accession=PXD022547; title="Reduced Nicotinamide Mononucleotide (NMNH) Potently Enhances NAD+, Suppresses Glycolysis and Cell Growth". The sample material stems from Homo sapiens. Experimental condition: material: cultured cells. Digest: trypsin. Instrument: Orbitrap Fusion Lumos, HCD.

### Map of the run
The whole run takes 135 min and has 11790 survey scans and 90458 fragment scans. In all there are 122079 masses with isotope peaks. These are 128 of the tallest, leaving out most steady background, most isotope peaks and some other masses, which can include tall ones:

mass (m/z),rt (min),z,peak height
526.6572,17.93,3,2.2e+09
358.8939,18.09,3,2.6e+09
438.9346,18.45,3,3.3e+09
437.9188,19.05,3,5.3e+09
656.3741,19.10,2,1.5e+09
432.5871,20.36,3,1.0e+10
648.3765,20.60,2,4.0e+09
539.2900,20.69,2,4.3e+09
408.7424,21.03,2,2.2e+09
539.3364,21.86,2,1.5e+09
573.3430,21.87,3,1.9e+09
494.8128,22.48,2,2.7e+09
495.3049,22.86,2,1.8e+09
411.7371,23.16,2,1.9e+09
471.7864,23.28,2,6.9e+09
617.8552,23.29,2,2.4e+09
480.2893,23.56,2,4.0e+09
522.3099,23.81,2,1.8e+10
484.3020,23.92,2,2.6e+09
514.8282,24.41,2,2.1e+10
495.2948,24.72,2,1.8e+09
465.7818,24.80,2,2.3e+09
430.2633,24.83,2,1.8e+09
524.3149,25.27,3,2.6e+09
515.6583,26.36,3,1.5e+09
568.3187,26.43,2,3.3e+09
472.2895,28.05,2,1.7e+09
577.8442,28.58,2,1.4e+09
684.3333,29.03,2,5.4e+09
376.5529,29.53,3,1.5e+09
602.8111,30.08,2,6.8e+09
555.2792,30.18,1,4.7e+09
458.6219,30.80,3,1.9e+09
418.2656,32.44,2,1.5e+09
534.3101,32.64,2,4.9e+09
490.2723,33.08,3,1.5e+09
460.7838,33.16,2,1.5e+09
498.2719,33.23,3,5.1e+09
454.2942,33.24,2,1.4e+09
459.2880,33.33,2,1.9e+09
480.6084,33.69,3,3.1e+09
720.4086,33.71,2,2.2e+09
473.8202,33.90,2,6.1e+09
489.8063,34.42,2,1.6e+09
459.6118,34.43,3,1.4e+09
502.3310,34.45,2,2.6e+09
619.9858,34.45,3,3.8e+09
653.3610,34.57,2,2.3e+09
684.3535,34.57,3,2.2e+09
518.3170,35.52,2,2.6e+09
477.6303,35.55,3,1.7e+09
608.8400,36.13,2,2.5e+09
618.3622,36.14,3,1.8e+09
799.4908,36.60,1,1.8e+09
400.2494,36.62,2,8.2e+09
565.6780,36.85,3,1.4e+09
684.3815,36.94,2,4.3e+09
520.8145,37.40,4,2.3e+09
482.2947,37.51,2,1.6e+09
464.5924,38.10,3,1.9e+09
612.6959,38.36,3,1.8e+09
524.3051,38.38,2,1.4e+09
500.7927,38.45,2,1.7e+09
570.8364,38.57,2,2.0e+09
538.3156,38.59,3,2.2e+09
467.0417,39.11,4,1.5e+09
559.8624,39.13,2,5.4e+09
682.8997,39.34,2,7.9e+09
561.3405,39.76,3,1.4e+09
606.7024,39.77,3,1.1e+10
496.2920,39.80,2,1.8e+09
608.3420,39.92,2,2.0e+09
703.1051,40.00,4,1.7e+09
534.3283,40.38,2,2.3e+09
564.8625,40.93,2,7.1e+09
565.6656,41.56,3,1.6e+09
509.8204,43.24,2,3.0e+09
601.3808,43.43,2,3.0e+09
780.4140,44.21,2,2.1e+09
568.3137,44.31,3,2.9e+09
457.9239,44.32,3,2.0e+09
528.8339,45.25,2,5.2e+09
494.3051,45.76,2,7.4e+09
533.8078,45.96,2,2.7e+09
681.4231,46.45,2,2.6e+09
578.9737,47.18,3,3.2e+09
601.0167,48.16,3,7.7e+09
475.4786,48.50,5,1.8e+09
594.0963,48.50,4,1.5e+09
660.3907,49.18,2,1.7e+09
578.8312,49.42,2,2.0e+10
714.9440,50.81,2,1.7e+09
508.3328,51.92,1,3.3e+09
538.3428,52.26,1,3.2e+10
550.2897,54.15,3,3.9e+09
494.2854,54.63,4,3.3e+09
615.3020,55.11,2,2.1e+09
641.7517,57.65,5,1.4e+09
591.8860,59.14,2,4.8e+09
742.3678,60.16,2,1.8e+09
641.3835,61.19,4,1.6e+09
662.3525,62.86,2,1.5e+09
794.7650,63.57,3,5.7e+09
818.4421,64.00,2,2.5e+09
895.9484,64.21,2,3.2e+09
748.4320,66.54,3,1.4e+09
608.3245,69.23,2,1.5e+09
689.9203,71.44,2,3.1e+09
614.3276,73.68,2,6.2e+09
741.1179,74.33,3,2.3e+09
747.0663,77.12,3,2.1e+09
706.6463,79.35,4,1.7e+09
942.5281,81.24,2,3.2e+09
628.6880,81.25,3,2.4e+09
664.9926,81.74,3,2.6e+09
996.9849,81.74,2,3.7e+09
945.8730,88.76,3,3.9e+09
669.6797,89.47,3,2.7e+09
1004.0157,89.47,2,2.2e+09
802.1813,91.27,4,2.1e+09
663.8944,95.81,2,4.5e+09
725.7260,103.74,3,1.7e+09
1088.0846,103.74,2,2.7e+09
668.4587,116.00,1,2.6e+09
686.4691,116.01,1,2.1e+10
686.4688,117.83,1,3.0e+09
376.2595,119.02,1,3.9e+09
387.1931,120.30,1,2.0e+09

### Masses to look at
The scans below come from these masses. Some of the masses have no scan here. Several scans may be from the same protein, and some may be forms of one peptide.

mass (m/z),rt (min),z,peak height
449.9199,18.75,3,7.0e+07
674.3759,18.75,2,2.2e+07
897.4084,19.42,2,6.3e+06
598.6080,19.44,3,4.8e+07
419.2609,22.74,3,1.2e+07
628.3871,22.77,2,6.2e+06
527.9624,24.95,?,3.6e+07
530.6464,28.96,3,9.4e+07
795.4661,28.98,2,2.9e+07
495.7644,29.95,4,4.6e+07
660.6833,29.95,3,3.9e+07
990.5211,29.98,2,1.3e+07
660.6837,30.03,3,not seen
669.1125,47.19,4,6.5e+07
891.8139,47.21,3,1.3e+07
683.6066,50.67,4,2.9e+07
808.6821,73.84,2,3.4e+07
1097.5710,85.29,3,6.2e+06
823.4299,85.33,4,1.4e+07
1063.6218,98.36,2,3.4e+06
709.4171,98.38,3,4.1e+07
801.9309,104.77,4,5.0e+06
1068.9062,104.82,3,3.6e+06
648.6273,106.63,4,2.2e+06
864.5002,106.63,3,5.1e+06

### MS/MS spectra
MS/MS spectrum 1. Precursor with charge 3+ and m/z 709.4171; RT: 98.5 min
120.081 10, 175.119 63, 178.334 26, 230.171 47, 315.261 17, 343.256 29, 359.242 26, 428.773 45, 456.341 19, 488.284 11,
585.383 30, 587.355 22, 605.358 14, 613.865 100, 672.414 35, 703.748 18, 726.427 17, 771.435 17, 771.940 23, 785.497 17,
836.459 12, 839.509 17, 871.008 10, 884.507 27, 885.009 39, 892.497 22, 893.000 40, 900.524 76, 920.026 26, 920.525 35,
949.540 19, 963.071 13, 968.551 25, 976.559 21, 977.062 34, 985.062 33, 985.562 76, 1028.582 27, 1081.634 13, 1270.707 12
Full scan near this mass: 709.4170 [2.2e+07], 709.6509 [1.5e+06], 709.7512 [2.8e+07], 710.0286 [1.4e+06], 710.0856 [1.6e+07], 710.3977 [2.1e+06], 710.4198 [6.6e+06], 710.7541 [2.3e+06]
Proposed peptides: {"[TMT6plex]-LLESLDQLELRVEALR": "confident"}
Source protein: BAG family molecular chaperone regulator 2 (BAG2, O95816)
Fragment assignments:
120.081 10 "none", 175.119 63 "y1", 178.334 26 "none", 230.171 47 "whole tag", 315.261 17 "a1", 343.256 29 "b1", 359.242 26 "y3", 428.773 45 "y7 2+", 456.341 19 "b2", 488.284 11 "y4",
585.383 30 "b3", 587.355 22 "y5", 605.358 14 "y10-NH3 2+", 613.865 100 "y10 2+", 672.414 35 "b4", 703.748 18 "p-NH3 3+", 726.427 17 "y6-NH3", 771.435 17 "y13 2+", 771.940 23 "y13 2+ isotope", 785.497 17 "b5",
836.459 12 "none", 839.509 17 "y7-NH3", 871.008 10 "none", 884.507 27 "b13 2+", 885.009 39 "b13 2+ isotope", 892.497 22 "y15 2+", 893.000 40 "y15 2+ isotope", 900.524 76 "b6", 920.026 26 "b14 2+", 920.525 35 "b14 2+ isotope",
949.540 19 "none", 963.071 13 "none", 968.551 25 "y8-NH3", 976.559 21 "b15 2+", 977.062 34 "b15 2+ isotope", 985.062 33 "none", 985.562 76 "none", 1028.582 27 "b7", 1081.634 13 "y9-NH3", 1270.707 12 "b9"

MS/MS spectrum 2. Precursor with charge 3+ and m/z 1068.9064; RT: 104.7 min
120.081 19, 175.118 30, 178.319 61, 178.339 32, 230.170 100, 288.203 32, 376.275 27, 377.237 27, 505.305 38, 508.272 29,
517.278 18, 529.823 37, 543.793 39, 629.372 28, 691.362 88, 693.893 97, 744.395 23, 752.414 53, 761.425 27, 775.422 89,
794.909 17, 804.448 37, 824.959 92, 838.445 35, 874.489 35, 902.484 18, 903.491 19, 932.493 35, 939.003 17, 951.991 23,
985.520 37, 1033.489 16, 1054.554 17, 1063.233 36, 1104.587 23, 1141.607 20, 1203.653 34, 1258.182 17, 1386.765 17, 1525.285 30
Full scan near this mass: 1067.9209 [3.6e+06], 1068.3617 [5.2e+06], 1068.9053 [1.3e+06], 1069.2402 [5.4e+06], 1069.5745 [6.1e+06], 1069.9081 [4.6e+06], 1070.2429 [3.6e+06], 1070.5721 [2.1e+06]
Proposed peptides: {"[TMT6plex]-FQADLQTAVVVANDIK[TMT6plex]C[Carbamidomethyl]EAQQELR": "confident"}
Source protein: Cytospin-B (SPECC1, Q5M775)
Fragment assignments:
120.081 19 "immonium F", 175.118 30 "y1", 178.319 61 "none", 178.339 32 "none", 230.170 100 "whole tag", 288.203 32 "y2", 376.275 27 "none", 377.237 27 "b1", 505.305 38 "b2", 508.272 29 "none",
517.278 18 "none", 529.823 37 "none", 543.793 39 "none", 629.372 28 "none", 691.362 88 "b4", 693.893 97 "none", 744.395 23 "y6", 752.414 53 "y10 2+", 761.425 27 "none", 775.422 89 "none",
794.909 17 "none", 804.448 37 "b5", 824.959 92 "none", 838.445 35 "none", 874.489 35 "none", 902.484 18 "none", 903.491 19 "none", 932.493 35 "b6", 939.003 17 "none", 951.991 23 "y14 2+",
985.520 37 "none", 1033.489 16 "y8", 1054.554 17 "none", 1063.233 36 "p-NH3 3+", 1104.587 23 "b8", 1141.607 20 "none", 1203.653 34 "b9", 1258.182 17 "b19-NH3 2+", 1386.765 17 "none", 1525.285 30 "none"

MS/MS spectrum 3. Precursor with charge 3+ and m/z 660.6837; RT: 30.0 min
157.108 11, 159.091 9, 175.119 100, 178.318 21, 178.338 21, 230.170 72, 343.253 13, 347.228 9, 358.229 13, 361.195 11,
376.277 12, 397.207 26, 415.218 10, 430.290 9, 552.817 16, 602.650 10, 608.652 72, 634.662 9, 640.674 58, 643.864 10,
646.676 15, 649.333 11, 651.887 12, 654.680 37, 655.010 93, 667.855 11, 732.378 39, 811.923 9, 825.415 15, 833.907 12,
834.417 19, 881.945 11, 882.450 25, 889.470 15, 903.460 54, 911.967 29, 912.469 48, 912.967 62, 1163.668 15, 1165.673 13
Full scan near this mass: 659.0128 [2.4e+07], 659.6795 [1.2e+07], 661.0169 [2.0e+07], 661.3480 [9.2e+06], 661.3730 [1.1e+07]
Proposed peptides: {"[TMT6plex]-QMK[TMT6plex]EETEEWRR": "confident"}
Source protein: Cytospin-B (SPECC1, Q5M775)
Fragment assignments:
157.108 11 "y1-H2O", 159.091 9 "immonium W", 175.119 100 "y1", 178.318 21 "none", 178.338 21 "none", 230.170 72 "whole tag", 343.253 13 "none", 347.228 9 "none", 358.229 13 "b1", 361.195 11 "none",
376.277 12 "none", 397.207 26 "none", 415.218 10 "none", 430.290 9 "none", 552.817 16 "b5 2+", 602.650 10 "none", 608.652 72 "none", 634.662 9 "none", 640.674 58 "none", 643.864 10 "none",
646.676 15 "none", 649.333 11 "none", 651.887 12 "none", 654.680 37 "p-H2O 3+", 655.010 93 "p-NH3 3+", 667.855 11 "b7 2+", 732.378 39 "b8 2+", 811.923 9 "none", 825.415 15 "b9 2+", 833.907 12 "none",
834.417 19 "none", 881.945 11 "none", 882.450 25 "none", 889.470 15 "none", 903.460 54 "b10 2+", 911.967 29 "none", 912.469 48 "none", 912.967 62 "none", 1163.668 15 "none", 1165.673 13 "none"

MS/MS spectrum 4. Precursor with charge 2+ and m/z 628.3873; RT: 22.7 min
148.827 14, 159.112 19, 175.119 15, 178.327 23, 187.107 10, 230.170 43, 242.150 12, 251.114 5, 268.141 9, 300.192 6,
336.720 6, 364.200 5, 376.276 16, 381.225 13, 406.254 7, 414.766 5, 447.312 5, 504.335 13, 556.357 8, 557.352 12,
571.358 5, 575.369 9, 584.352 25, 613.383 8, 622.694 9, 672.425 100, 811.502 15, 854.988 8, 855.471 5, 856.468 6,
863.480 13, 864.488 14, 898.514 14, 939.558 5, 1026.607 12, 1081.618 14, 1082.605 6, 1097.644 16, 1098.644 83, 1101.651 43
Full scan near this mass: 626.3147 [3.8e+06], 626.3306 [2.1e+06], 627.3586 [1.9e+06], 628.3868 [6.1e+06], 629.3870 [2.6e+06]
Proposed peptides: {"SVLQRPAGAK[TMT6plex]": "confident"}
Source protein: Segment polarity protein dishevelled homolog DVL-2 (DVL2, O14641)
Fragment assignments:
148.827 14 "none", 159.112 19 "a2", 175.119 15 "none", 178.327 23 "none", 187.107 10 "b2", 230.170 43 "whole tag", 242.150 12 "none", 251.114 5 "none", 268.141 9 "none", 300.192 6 "b3",
336.720 6 "y5 2+", 364.200 5 "none", 376.276 16 "y1", 381.225 13 "none", 406.254 7 "y6-NH3 2+", 414.766 5 "y6 2+", 447.312 5 "y2", 504.335 13 "y3", 556.357 8 "a5", 557.352 12 "none",
571.358 5 "none", 575.369 9 "y4", 584.352 25 "b5", 613.383 8 "none", 622.694 9 "none", 672.425 100 "y5", 811.502 15 "y6-NH3", 854.988 8 "none", 855.471 5 "none", 856.468 6 "none",
863.480 13 "b9-NH3", 864.488 14 "b9-NH3 isotope", 898.514 14 "none", 939.558 5 "y7-NH3", 1026.607 12 "none", 1081.618 14 "none", 1082.605 6 "none", 1097.644 16 "none", 1098.644 83 "none", 1101.651 43 "none"

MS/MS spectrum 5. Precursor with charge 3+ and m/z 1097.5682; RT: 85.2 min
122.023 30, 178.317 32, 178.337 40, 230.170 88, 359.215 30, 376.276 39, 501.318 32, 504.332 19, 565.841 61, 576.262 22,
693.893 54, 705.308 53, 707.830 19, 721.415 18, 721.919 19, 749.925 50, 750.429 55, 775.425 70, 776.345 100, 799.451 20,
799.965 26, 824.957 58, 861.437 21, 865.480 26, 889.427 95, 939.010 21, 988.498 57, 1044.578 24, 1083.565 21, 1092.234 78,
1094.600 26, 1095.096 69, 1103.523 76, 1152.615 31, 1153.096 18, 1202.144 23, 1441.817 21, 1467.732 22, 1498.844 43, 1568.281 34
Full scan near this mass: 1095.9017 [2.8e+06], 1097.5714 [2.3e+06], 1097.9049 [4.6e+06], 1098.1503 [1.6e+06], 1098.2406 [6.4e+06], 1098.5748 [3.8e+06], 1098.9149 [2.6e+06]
Proposed peptides: {"[TMT6plex]-EGC[Carbamidomethyl]EAIVDTGTSLMVGPVDEVRELQK[TMT6plex]": "confident"}
Source protein: Cathepsin D (CTSD, P07339)
Fragment assignments:
122.023 30 "none", 178.317 32 "none", 178.337 40 "none", 230.170 88 "whole tag", 359.215 30 "b1", 376.276 39 "y1", 501.318 32 "y6 2+", 504.332 19 "y2", 565.841 61 "y7 2+", 576.262 22 "b3",
693.893 54 "none", 705.308 53 "b4", 707.830 19 "none", 721.415 18 "y10 2+", 721.919 19 "y10 2+ isotope", 749.925 50 "y11 2+", 750.429 55 "y11 2+ isotope", 775.425 70 "none", 776.345 100 "b5", 799.451 20 "y12 2+",
799.965 26 "none", 824.957 58 "none", 861.437 21 "a6", 865.480 26 "none", 889.427 95 "b6", 939.010 21 "none", 988.498 57 "b7", 1044.578 24 "none", 1083.565 21 "none", 1092.234 78 "none",
1094.600 26 "y18 2+", 1095.096 69 "none", 1103.523 76 "b8", 1152.615 31 "none", 1153.096 18 "none", 1202.144 23 "none", 1441.817 21 "y10", 1467.732 22 "none", 1498.844 43 "y11", 1568.281 34 "none"

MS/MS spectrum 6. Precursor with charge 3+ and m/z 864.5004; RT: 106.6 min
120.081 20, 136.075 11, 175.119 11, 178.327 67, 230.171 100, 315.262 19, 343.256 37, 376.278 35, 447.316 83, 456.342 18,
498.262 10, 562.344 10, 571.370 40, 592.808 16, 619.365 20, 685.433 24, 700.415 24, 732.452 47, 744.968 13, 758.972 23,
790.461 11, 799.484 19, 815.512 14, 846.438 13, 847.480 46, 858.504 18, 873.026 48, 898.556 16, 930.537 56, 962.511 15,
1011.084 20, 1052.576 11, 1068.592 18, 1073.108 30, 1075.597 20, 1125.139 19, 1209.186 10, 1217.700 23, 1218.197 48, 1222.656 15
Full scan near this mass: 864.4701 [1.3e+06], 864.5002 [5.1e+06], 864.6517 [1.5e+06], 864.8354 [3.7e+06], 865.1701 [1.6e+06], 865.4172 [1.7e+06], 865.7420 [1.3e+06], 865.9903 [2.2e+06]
Proposed peptides: {"[TMT6plex]-IIDEVVNK[TMT6plex]FLDDLGN[Deamidated]AK[TMT6plex]": "confident"}
Source protein: BAG family molecular chaperone regulator 2 (BAG2, O95816)
Fragment assignments:
120.081 20 "immonium F", 136.075 11 "none", 175.119 11 "none", 178.327 67 "none", 230.171 100 "whole tag", 315.262 19 "a1", 343.256 37 "b1", 376.278 35 "y1", 447.316 83 "y2", 456.342 18 "b2",
498.262 10 "none", 562.344 10 "y3", 571.370 40 "b3", 592.808 16 "none", 619.365 20 "y4", 685.433 24 "b8 2+", 700.415 24 "b4", 732.452 47 "y5", 744.968 13 "none", 758.972 23 "b9 2+",
790.461 11 "y10 2+", 799.484 19 "b5", 815.512 14 "b10 2+", 846.438 13 "none", 847.480 46 "y6", 858.504 18 "p-H2O 3+", 873.026 48 "b11 2+", 898.556 16 "b6", 930.537 56 "b12 2+", 962.511 15 "y7",
1011.084 20 "y14 2+", 1052.576 11 "none", 1068.592 18 "y15 2+", 1073.108 30 "b15 2+", 1075.597 20 "y8", 1125.139 19 "y16 2+", 1209.186 10 "none", 1217.700 23 "none", 1218.197 48 "none", 1222.656 15 "y9"

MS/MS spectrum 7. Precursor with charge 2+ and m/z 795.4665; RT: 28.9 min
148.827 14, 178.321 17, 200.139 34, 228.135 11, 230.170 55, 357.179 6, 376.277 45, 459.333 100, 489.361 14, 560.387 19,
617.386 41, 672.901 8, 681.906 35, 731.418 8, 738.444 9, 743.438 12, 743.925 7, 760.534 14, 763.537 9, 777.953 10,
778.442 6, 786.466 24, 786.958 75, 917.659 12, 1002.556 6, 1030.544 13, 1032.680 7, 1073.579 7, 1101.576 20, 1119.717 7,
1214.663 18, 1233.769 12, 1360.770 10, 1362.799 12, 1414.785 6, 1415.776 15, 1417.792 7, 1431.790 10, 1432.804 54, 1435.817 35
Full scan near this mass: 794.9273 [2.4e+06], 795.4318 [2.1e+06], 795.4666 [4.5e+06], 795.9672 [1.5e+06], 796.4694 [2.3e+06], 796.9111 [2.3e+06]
Proposed peptides: {"NIENSDK[TMT6plex]AIK[TMT6plex]": "confident"}
Source protein: BAG family molecular chaperone regulator 2 (BAG2, O95816)
Fragment assignments:
148.827 14 "none", 178.321 17 "none", 200.139 34 "a2", 228.135 11 "b2", 230.170 55 "whole tag", 357.179 6 "b3", 376.277 45 "y1", 459.333 100 "none", 489.361 14 "y2", 560.387 19 "none",
617.386 41 "y7 2+", 672.901 8 "y8-H2O 2+", 681.906 35 "y8 2+", 731.418 8 "none", 738.444 9 "y9 2+", 743.438 12 "none", 743.925 7 "none", 760.534 14 "none", 763.537 9 "none", 777.953 10 "none",
778.442 6 "none", 786.466 24 "p-H2O 2+", 786.958 75 "p-NH3 2+", 917.659 12 "y4", 1002.556 6 "none", 1030.544 13 "b7", 1032.680 7 "y5", 1073.579 7 "a8", 1101.576 20 "b8", 1119.717 7 "y6",
1214.663 18 "b9", 1233.769 12 "y7", 1360.770 10 "none", 1362.799 12 "y8", 1414.785 6 "none", 1415.776 15 "none", 1417.792 7 "none", 1431.790 10 "none", 1432.804 54 "none", 1435.817 35 "none"

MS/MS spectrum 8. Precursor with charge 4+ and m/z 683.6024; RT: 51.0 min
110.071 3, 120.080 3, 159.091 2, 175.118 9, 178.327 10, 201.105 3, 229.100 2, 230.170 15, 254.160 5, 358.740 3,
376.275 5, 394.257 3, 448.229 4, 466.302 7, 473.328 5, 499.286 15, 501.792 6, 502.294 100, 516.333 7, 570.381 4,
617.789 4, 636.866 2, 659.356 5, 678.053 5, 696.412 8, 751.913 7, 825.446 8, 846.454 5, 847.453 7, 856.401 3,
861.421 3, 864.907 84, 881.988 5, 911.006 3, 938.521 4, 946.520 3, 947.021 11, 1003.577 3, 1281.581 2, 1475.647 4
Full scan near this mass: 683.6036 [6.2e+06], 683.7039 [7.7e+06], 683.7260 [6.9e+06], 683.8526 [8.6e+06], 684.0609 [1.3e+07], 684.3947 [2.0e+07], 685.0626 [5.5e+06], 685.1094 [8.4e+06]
Proposed peptides: {"[TMT6plex]-K[TMT6plex]EATDPRPC[Carbamidomethyl]EVENAVESWR": "probable"}
Source protein: F-actin-capping protein subunit alpha-2 (CAPZA2, P47755)
Fragment assignments:
110.071 3 "none", 120.080 3 "none", 159.091 2 "immonium W", 175.118 9 "y1", 178.327 10 "none", 201.105 3 "none", 229.100 2 "none", 230.170 15 "whole tag", 254.160 5 "internal-PR", 358.740 3 "b2 2+",
376.275 5 "none", 394.257 3 "b3 2+", 448.229 4 "y3", 466.302 7 "none", 473.328 5 "none", 499.286 15 "none", 501.792 6 "none", 502.294 100 "b5 2+", 516.333 7 "none", 570.381 4 "none",
617.789 4 "none", 636.866 2 "none", 659.356 5 "none", 678.053 5 "none", 696.412 8 "none", 751.913 7 "none", 825.446 8 "none", 846.454 5 "none", 847.453 7 "none", 856.401 3 "y14-NH3 2+",
861.421 3 "y7", 864.907 84 "y14 2+", 881.988 5 "none", 911.006 3 "none", 938.521 4 "none", 946.520 3 "none", 947.021 11 "none", 1003.577 3 "b5", 1281.581 2 "none", 1475.647 4 "y12"

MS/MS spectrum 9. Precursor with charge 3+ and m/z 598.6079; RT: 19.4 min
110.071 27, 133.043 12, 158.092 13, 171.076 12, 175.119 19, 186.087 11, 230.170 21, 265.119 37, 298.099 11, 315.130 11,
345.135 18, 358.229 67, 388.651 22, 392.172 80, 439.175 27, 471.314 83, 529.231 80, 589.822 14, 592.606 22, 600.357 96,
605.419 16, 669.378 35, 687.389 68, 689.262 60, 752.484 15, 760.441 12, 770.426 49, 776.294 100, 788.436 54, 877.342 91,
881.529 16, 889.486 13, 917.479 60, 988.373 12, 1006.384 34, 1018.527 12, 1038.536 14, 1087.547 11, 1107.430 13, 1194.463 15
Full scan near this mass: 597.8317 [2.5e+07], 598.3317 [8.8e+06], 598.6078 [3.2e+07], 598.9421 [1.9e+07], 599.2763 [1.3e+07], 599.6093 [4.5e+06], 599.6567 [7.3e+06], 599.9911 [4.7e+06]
Proposed peptides: {"[TMT6plex]-QIESTETSC[Carbamidomethyl]HGC[Carbamidomethyl]R": "confident"}
Source protein: E3 ubiquitin-protein ligase RNF114 (RNF114, Q9Y508)
Fragment assignments:
110.071 27 "immonium H", 133.043 12 "immonium C(cam)", 158.092 13 "y1-NH3", 171.076 12 "none", 175.119 19 "y1", 186.087 11 "none", 230.170 21 "whole tag", 265.119 37 "y4 2+", 298.099 11 "internal-C[Carbamidomethyl]H", 315.130 11 "none",
345.135 18 "y5 2+", 358.229 67 "b1", 388.651 22 "y6 2+", 392.172 80 "y3", 439.175 27 "y7 2+", 471.314 83 "b2", 529.231 80 "y4", 589.822 14 "none", 592.606 22 "p-H2O 3+", 600.357 96 "b3",
605.419 16 "none", 669.378 35 "b4-H2O", 687.389 68 "b4", 689.262 60 "y5", 752.484 15 "none", 760.441 12 "a5", 770.426 49 "b5-H2O", 776.294 100 "y6", 788.436 54 "b5", 877.342 91 "y7",
881.529 16 "none", 889.486 13 "a6", 917.479 60 "b6", 988.373 12 "y8-H2O", 1006.384 34 "y8", 1018.527 12 "b7", 1038.536 14 "none", 1087.547 11 "b8-H2O", 1107.430 13 "y9", 1194.463 15 "y10"

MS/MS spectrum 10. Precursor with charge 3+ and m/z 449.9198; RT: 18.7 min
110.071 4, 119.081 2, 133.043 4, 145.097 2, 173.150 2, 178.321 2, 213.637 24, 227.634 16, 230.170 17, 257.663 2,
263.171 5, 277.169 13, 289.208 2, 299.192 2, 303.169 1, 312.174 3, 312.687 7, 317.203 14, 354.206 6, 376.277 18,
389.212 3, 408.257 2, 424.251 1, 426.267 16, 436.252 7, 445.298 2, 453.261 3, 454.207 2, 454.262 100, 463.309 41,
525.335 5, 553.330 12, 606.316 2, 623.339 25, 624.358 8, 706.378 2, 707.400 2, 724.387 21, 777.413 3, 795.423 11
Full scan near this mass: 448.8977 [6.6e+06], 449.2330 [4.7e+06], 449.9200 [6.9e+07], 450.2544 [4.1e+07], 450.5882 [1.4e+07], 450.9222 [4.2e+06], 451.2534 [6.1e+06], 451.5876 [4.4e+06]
Proposed peptides: {"[TMT6plex]-SHVATC[Carbamidomethyl]SK[TMT6plex]": "confident"}
Source protein: E3 ubiquitin-protein ligase RNF114 (RNF114, Q9Y508)
Fragment assignments:
110.071 4 "immonium H", 119.081 2 "none", 133.043 4 "immonium C(cam)", 145.097 2 "none", 173.150 2 "none", 178.321 2 "none", 213.637 24 "none", 227.634 16 "b2 2+", 230.170 17 "whole tag", 257.663 2 "none",
263.171 5 "none", 277.169 13 "b3 2+", 289.208 2 "a1", 299.192 2 "none", 303.169 1 "y3-H2O 2+", 312.174 3 "y3 2+", 312.687 7 "b4 2+", 317.203 14 "b1", 354.206 6 "b5-H2O 2+", 376.277 18 "y1",
389.212 3 "y5-H2O 2+", 408.257 2 "none", 424.251 1 "none", 426.267 16 "a2", 436.252 7 "b2-H2O", 445.298 2 "y2-H2O", 453.261 3 "none", 454.207 2 "none", 454.262 100 "b2", 463.309 41 "y2",
525.335 5 "a3", 553.330 12 "b3", 606.316 2 "y3-NH3", 623.339 25 "y3", 624.358 8 "none", 706.378 2 "y4-H2O", 707.400 2 "b5-H2O", 724.387 21 "y4", 777.413 3 "y5-H2O", 795.423 11 "y5"

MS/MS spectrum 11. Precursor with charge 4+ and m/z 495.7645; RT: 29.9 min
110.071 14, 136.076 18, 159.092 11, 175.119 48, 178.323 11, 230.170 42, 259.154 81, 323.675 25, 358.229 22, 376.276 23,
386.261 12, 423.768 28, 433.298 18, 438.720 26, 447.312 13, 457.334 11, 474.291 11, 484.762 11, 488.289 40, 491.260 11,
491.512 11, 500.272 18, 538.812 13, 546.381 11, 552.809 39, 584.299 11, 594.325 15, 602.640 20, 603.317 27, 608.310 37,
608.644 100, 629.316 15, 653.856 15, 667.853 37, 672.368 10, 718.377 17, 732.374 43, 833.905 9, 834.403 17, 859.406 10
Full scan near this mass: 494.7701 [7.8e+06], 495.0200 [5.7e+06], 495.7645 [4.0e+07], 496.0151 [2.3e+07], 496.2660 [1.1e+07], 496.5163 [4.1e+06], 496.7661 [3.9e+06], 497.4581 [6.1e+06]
The same neutral mass as scan 3, at another charge and at about the same time. Shared peaks include that scan's b1, b5 2+, b7 2+, b8 2+ and y1.
Proposed peptides: {"[TMT6plex]-QMK[TMT6plex]EETEEWRR": "confident"}
Source protein: Cytospin-B (SPECC1, Q5M775)
Fragment assignments:
110.071 14 "none", 136.076 18 "none", 159.092 11 "immonium W", 175.119 48 "y1", 178.323 11 "none", 230.170 42 "whole tag", 259.154 81 "y3 2+", 323.675 25 "y4 2+", 358.229 22 "b1", 376.276 23 "none",
386.261 12 "none", 423.768 28 "b3 2+", 433.298 18 "none", 438.720 26 "y6 2+", 447.312 13 "none", 457.334 11 "none", 474.291 11 "none", 484.762 11 "none", 488.289 40 "b4 2+", 491.260 11 "p-H2O 4+",
491.512 11 "p-NH3 4+", 500.272 18 "y3-NH3", 538.812 13 "none", 546.381 11 "none", 552.809 39 "b5 2+", 584.299 11 "none", 594.325 15 "b6-H2O 2+", 602.640 20 "none", 603.317 27 "none", 608.310 37 "none",
608.644 100 "none", 629.316 15 "y4-NH3", 653.856 15 "none", 667.853 37 "b7 2+", 672.368 10 "none", 718.377 17 "none", 732.374 43 "b8 2+", 833.905 9 "none", 834.403 17 "none", 859.406 10 "y6-NH3"

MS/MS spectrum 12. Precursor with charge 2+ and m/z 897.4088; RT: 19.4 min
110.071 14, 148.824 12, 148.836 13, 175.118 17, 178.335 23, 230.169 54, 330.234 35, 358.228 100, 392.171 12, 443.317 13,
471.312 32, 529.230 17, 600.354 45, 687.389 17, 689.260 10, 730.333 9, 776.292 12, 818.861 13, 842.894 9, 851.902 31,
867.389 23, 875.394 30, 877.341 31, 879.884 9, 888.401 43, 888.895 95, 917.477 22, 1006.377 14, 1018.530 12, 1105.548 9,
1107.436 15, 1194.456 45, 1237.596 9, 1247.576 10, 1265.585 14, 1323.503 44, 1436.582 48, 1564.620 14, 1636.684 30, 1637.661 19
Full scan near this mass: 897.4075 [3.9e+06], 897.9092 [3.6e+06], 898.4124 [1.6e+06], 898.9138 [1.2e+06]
Same neutral mass as scan 9, at another charge and at about the same time. The peaks in common include that scan's y3, y4, y5, y6, y7, y8, y9 and y10.
Proposed peptides: {"[TMT6plex]-QIESTETSC[Carbamidomethyl]HGC[Carbamidomethyl]R": "confident"}
Source protein: E3 ubiquitin-protein ligase RNF114 (RNF114, Q9Y508)
Fragment assignments:
110.071 14 "immonium H", 148.824 12 "none", 148.836 13 "none", 175.118 17 "y1", 178.335 23 "none", 230.169 54 "whole tag", 330.234 35 "a1", 358.228 100 "b1", 392.171 12 "y3", 443.317 13 "a2",
471.312 32 "b2", 529.230 17 "y4", 600.354 45 "b3", 687.389 17 "b4", 689.260 10 "y5", 730.333 9 "b11 2+", 776.292 12 "y6", 818.861 13 "none", 842.894 9 "none", 851.902 31 "none",
867.389 23 "none", 875.394 30 "none", 877.341 31 "y7", 879.884 9 "none", 888.401 43 "p-H2O 2+", 888.895 95 "p-NH3 2+", 917.477 22 "b6", 1006.377 14 "y8", 1018.530 12 "b7", 1105.548 9 "b8",
1107.436 15 "y9", 1194.456 45 "y10", 1237.596 9 "a9", 1247.576 10 "b9-H2O", 1265.585 14 "b9", 1323.503 44 "y11", 1436.582 48 "y12", 1564.620 14 "none", 1636.684 30 "none", 1637.661 19 "none"

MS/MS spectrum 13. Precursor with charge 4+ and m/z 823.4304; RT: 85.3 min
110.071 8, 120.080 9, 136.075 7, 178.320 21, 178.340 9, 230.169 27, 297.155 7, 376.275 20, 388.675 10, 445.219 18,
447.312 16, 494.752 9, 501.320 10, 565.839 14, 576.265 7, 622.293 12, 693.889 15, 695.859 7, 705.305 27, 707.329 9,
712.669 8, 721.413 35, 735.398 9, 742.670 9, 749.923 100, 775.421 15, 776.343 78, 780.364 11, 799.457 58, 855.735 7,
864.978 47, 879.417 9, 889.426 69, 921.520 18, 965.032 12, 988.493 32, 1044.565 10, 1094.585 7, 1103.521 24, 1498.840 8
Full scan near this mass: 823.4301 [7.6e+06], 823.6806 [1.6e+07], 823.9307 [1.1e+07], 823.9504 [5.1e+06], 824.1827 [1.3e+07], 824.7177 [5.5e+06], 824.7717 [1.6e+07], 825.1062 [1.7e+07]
The same neutral mass as scan 5, at another charge and at about the same time. Shared peaks include scan 5's y1, y6 2+, y7 2+, y10 2+, y11, y11 2+, y12 2+ and y18 2+.
Proposed peptides: {"[TMT6plex]-EGC[Carbamidomethyl]EAIVDTGTSLMVGPVDEVRELQK[TMT6plex]": "confident"}
Source protein: Cathepsin D (CTSD, P07339)
Fragment assignments:
110.071 8 "none", 120.080 9 "none", 136.075 7 "none", 178.320 21 "none", 178.340 9 "none", 230.169 27 "whole tag", 297.155 7 "none", 376.275 20 "y1", 388.675 10 "none", 445.219 18 "none",
447.312 16 "none", 494.752 9 "none", 501.320 10 "y6 2+", 565.839 14 "y7 2+", 576.265 7 "b3", 622.293 12 "none", 693.889 15 "none", 695.859 7 "none", 705.305 27 "b4", 707.329 9 "none",
712.669 8 "none", 721.413 35 "y10 2+", 735.398 9 "none", 742.670 9 "none", 749.923 100 "y11 2+", 775.421 15 "none", 776.343 78 "b5", 780.364 11 "none", 799.457 58 "y12 2+", 855.735 7 "none",
864.978 47 "y13 2+", 879.417 9 "none", 889.426 69 "b6", 921.520 18 "y14 2+", 965.032 12 "y15 2+", 988.493 32 "b7", 1044.565 10 "none", 1094.585 7 "y18 2+", 1103.521 24 "b8", 1498.840 8 "y11"

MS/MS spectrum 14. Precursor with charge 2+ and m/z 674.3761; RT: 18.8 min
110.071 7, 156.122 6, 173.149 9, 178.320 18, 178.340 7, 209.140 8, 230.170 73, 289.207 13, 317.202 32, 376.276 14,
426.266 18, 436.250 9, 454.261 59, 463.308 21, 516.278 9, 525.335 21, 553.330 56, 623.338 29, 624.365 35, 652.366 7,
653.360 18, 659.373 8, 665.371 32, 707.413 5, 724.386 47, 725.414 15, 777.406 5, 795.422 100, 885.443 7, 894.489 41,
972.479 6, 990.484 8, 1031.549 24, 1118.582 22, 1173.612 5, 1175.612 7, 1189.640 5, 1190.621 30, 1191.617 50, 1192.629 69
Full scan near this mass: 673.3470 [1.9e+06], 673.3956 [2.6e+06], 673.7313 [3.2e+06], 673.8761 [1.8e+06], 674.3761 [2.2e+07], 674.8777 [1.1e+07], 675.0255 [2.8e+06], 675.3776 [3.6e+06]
Same neutral mass as scan 10, in a different charge state and at about the same time. The peaks in common include scan 10's b1, b2, b3, y1, y2, y3, y4 and y5.
Proposed peptides: {"[TMT6plex]-SHVATC[Carbamidomethyl]SK[TMT6plex]": "confident"}
Source protein: E3 ubiquitin-protein ligase RNF114 (RNF114, Q9Y508)
Fragment assignments:
110.071 7 "immonium H", 156.122 6 "none", 173.149 9 "none", 178.320 18 "none", 178.340 7 "none", 209.140 8 "none", 230.170 73 "whole tag", 289.207 13 "a1", 317.202 32 "b1", 376.276 14 "y1",
426.266 18 "a2", 436.250 9 "b2-H2O", 454.261 59 "b2", 463.308 21 "y2", 516.278 9 "y7 2+", 525.335 21 "a3", 553.330 56 "b3", 623.338 29 "y3", 624.365 35 "b4", 652.366 7 "none",
653.360 18 "none", 659.373 8 "none", 665.371 32 "p-H2O 2+", 707.413 5 "none", 724.386 47 "y4", 725.414 15 "b5", 777.406 5 "y5-H2O", 795.422 100 "y5", 885.443 7 "b6", 894.489 41 "y6",
972.479 6 "b7", 990.484 8 "none", 1031.549 24 "y7", 1118.582 22 "none", 1173.612 5 "none", 1175.612 7 "none", 1189.640 5 "none", 1190.621 30 "none", 1191.617 50 "none", 1192.629 69 "none"

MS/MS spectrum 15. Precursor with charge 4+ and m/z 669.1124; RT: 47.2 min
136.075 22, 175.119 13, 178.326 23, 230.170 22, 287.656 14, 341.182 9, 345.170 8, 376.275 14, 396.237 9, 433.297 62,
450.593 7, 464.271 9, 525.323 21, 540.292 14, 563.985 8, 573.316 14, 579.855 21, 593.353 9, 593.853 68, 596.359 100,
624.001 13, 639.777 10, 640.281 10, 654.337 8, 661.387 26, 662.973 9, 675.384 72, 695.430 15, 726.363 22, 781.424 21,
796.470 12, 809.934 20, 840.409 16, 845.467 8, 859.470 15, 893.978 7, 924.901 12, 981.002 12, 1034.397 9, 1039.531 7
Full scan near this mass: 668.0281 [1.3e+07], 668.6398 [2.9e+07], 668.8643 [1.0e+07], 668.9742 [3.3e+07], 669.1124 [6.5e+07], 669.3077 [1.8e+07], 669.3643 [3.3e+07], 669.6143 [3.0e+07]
Proposed peptides: {"[TMT6plex]-AYVK[TMT6plex]EHYPN[Deamidated]GVC[Carbamidomethyl]TVYGK[TMT6plex]": "probable"}
Source protein: F-actin-capping protein subunit alpha-2 (CAPZA2, P47755)
Fragment assignments:
136.075 22 "immonium Y", 175.119 13 "none", 178.326 23 "none", 230.170 22 "whole tag", 287.656 14 "none", 341.182 9 "none", 345.170 8 "none", 376.275 14 "y1", 396.237 9 "b6 3+", 433.297 62 "y2",
450.593 7 "b7 3+", 464.271 9 "b2", 525.323 21 "b5 2+", 540.292 14 "b10 3+", 563.985 8 "none", 573.316 14 "b11 3+", 579.855 21 "none", 593.353 9 "none", 593.853 68 "b6 2+", 596.359 100 "y3",
624.001 13 "none", 639.777 10 "none", 640.281 10 "none", 654.337 8 "none", 661.387 26 "none", 662.973 9 "none", 675.384 72 "b7 2+", 695.430 15 "y4", 726.363 22 "none", 781.424 21 "b9 2+",
796.470 12 "y5", 809.934 20 "b10 2+", 840.409 16 "none", 845.467 8 "none", 859.470 15 "b11 2+", 893.978 7 "none", 924.901 12 "none", 981.002 12 "b13-H2O 2+", 1034.397 9 "none", 1039.531 7 "none"

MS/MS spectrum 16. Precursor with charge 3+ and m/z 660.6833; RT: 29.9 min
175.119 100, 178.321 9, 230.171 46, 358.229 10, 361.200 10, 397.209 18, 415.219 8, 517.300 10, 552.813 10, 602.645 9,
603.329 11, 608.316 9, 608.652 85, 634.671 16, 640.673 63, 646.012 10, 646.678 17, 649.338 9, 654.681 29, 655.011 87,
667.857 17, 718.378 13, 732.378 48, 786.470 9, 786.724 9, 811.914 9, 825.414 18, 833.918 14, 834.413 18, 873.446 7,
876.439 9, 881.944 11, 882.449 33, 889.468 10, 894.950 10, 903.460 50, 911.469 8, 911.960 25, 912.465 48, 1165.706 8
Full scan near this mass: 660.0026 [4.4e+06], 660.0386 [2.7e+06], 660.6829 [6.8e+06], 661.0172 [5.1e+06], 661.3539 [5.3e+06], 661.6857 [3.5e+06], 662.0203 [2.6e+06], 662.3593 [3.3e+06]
Same neutral mass as scan 11, in a different charge state and at about the same time. Recurring here: that scan's b1, b5 2+, b7 2+, b8 2+ and y1.
Proposed peptides: {"[TMT6plex]-QMK[TMT6plex]EETEEWRR": "confident"}
Source protein: Cytospin-B (SPECC1, Q5M775)
Fragment assignments:
175.119 100 "y1", 178.321 9 "none", 230.171 46 "whole tag", 358.229 10 "b1", 361.200 10 "none", 397.209 18 "none", 415.219 8 "none", 517.300 10 "y3", 552.813 10 "b5 2+", 602.645 9 "none",
603.329 11 "b6 2+", 608.316 9 "none", 608.652 85 "none", 634.671 16 "none", 640.673 63 "none", 646.012 10 "none", 646.678 17 "none", 649.338 9 "none", 654.681 29 "p-H2O 3+", 655.011 87 "p-NH3 3+",
667.857 17 "b7 2+", 718.378 13 "none", 732.378 48 "b8 2+", 786.470 9 "none", 786.724 9 "none", 811.914 9 "y10 2+", 825.414 18 "b9 2+", 833.918 14 "none", 834.413 18 "none", 873.446 7 "none",
876.439 9 "y6", 881.944 11 "none", 882.449 33 "none", 889.468 10 "none", 894.950 10 "b10-NH3 2+", 903.460 50 "b10 2+", 911.469 8 "none", 911.960 25 "none", 912.465 48 "none", 1165.706 8 "none"

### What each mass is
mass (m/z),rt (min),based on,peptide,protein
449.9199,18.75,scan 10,[TMT6plex]-SHVATC[Carbamidomethyl]SK[TMT6plex],RNF114
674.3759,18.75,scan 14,[TMT6plex]-SHVATC[Carbamidomethyl]SK[TMT6plex],RNF114
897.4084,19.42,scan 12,[TMT6plex]-QIESTETSC[Carbamidomethyl]HGC[Carbamidomethyl]R,RNF114
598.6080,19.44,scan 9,[TMT6plex]-QIESTETSC[Carbamidomethyl]HGC[Carbamidomethyl]R,RNF114
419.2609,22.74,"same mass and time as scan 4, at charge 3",SVLQRPAGAK[TMT6plex],DVL2
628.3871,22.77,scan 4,SVLQRPAGAK[TMT6plex],DVL2
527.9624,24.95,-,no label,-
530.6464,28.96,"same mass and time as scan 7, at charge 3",NIENSDK[TMT6plex]AIK[TMT6plex],BAG2
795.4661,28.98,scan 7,NIENSDK[TMT6plex]AIK[TMT6plex],BAG2
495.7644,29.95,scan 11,[TMT6plex]-QMK[TMT6plex]EETEEWRR,SPECC1
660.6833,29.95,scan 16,[TMT6plex]-QMK[TMT6plex]EETEEWRR,SPECC1
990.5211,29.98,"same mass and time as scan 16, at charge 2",[TMT6plex]-QMK[TMT6plex]EETEEWRR,SPECC1
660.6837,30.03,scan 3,[TMT6plex]-QMK[TMT6plex]EETEEWRR,SPECC1
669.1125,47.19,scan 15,[TMT6plex]-AYVK[TMT6plex]EHYPN[Deamidated]GVC[Carbamidomethyl]TVYGK[TMT6plex],CAPZA2
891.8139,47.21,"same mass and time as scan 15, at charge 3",[TMT6plex]-AYVK[TMT6plex]EHYPN[Deamidated]GVC[Carbamidomethyl]TVYGK[TMT6plex],CAPZA2
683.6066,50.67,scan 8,[TMT6plex]-K[TMT6plex]EATDPRPC[Carbamidomethyl]EVENAVESWR,CAPZA2
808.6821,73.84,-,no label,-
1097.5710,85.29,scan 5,[TMT6plex]-EGC[Carbamidomethyl]EAIVDTGTSLMVGPVDEVRELQK[TMT6plex],CTSD
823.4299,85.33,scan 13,[TMT6plex]-EGC[Carbamidomethyl]EAIVDTGTSLMVGPVDEVRELQK[TMT6plex],CTSD
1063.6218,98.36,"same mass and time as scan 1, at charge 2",[TMT6plex]-LLESLDQLELRVEALR,BAG2
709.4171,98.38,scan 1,[TMT6plex]-LLESLDQLELRVEALR,BAG2
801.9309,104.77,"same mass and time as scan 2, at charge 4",[TMT6plex]-FQADLQTAVVVANDIK[TMT6plex]C[Carbamidomethyl]EAQQELR,SPECC1
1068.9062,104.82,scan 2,[TMT6plex]-FQADLQTAVVVANDIK[TMT6plex]C[Carbamidomethyl]EAQQELR,SPECC1
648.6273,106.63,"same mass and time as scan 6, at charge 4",[TMT6plex]-IIDEVVNK[TMT6plex]FLDDLGN[Deamidated]AK[TMT6plex],BAG2
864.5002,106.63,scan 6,[TMT6plex]-IIDEVVNK[TMT6plex]FLDDLGN[Deamidated]AK[TMT6plex],BAG2

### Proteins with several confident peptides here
- Scans 1, 6 and 7: 3 peptides of BAG family molecular chaperone regulator 2 (BAG2, O95816). These scans cover residues 28-43, 116-132 and 180-189 of its 211 residues.
- Scans 2, 3, 11 and 16: 2 peptides of Cytospin-B (SPECC1, Q5M775). These scans cover residues 713-747 of its 1068 residues.
- Scans 8 and 15: 2 peptides of F-actin-capping protein subunit alpha-2 (CAPZA2, P47755). These scans cover residues 103-121 and 130-146 of its 286 residues.
- Scans 9, 10, 12 and 14: 2 peptides of E3 ubiquitin-protein ligase RNF114 (RNF114, Q9Y508). These scans cover residues 83-95 and 105-112 of its 228 residues.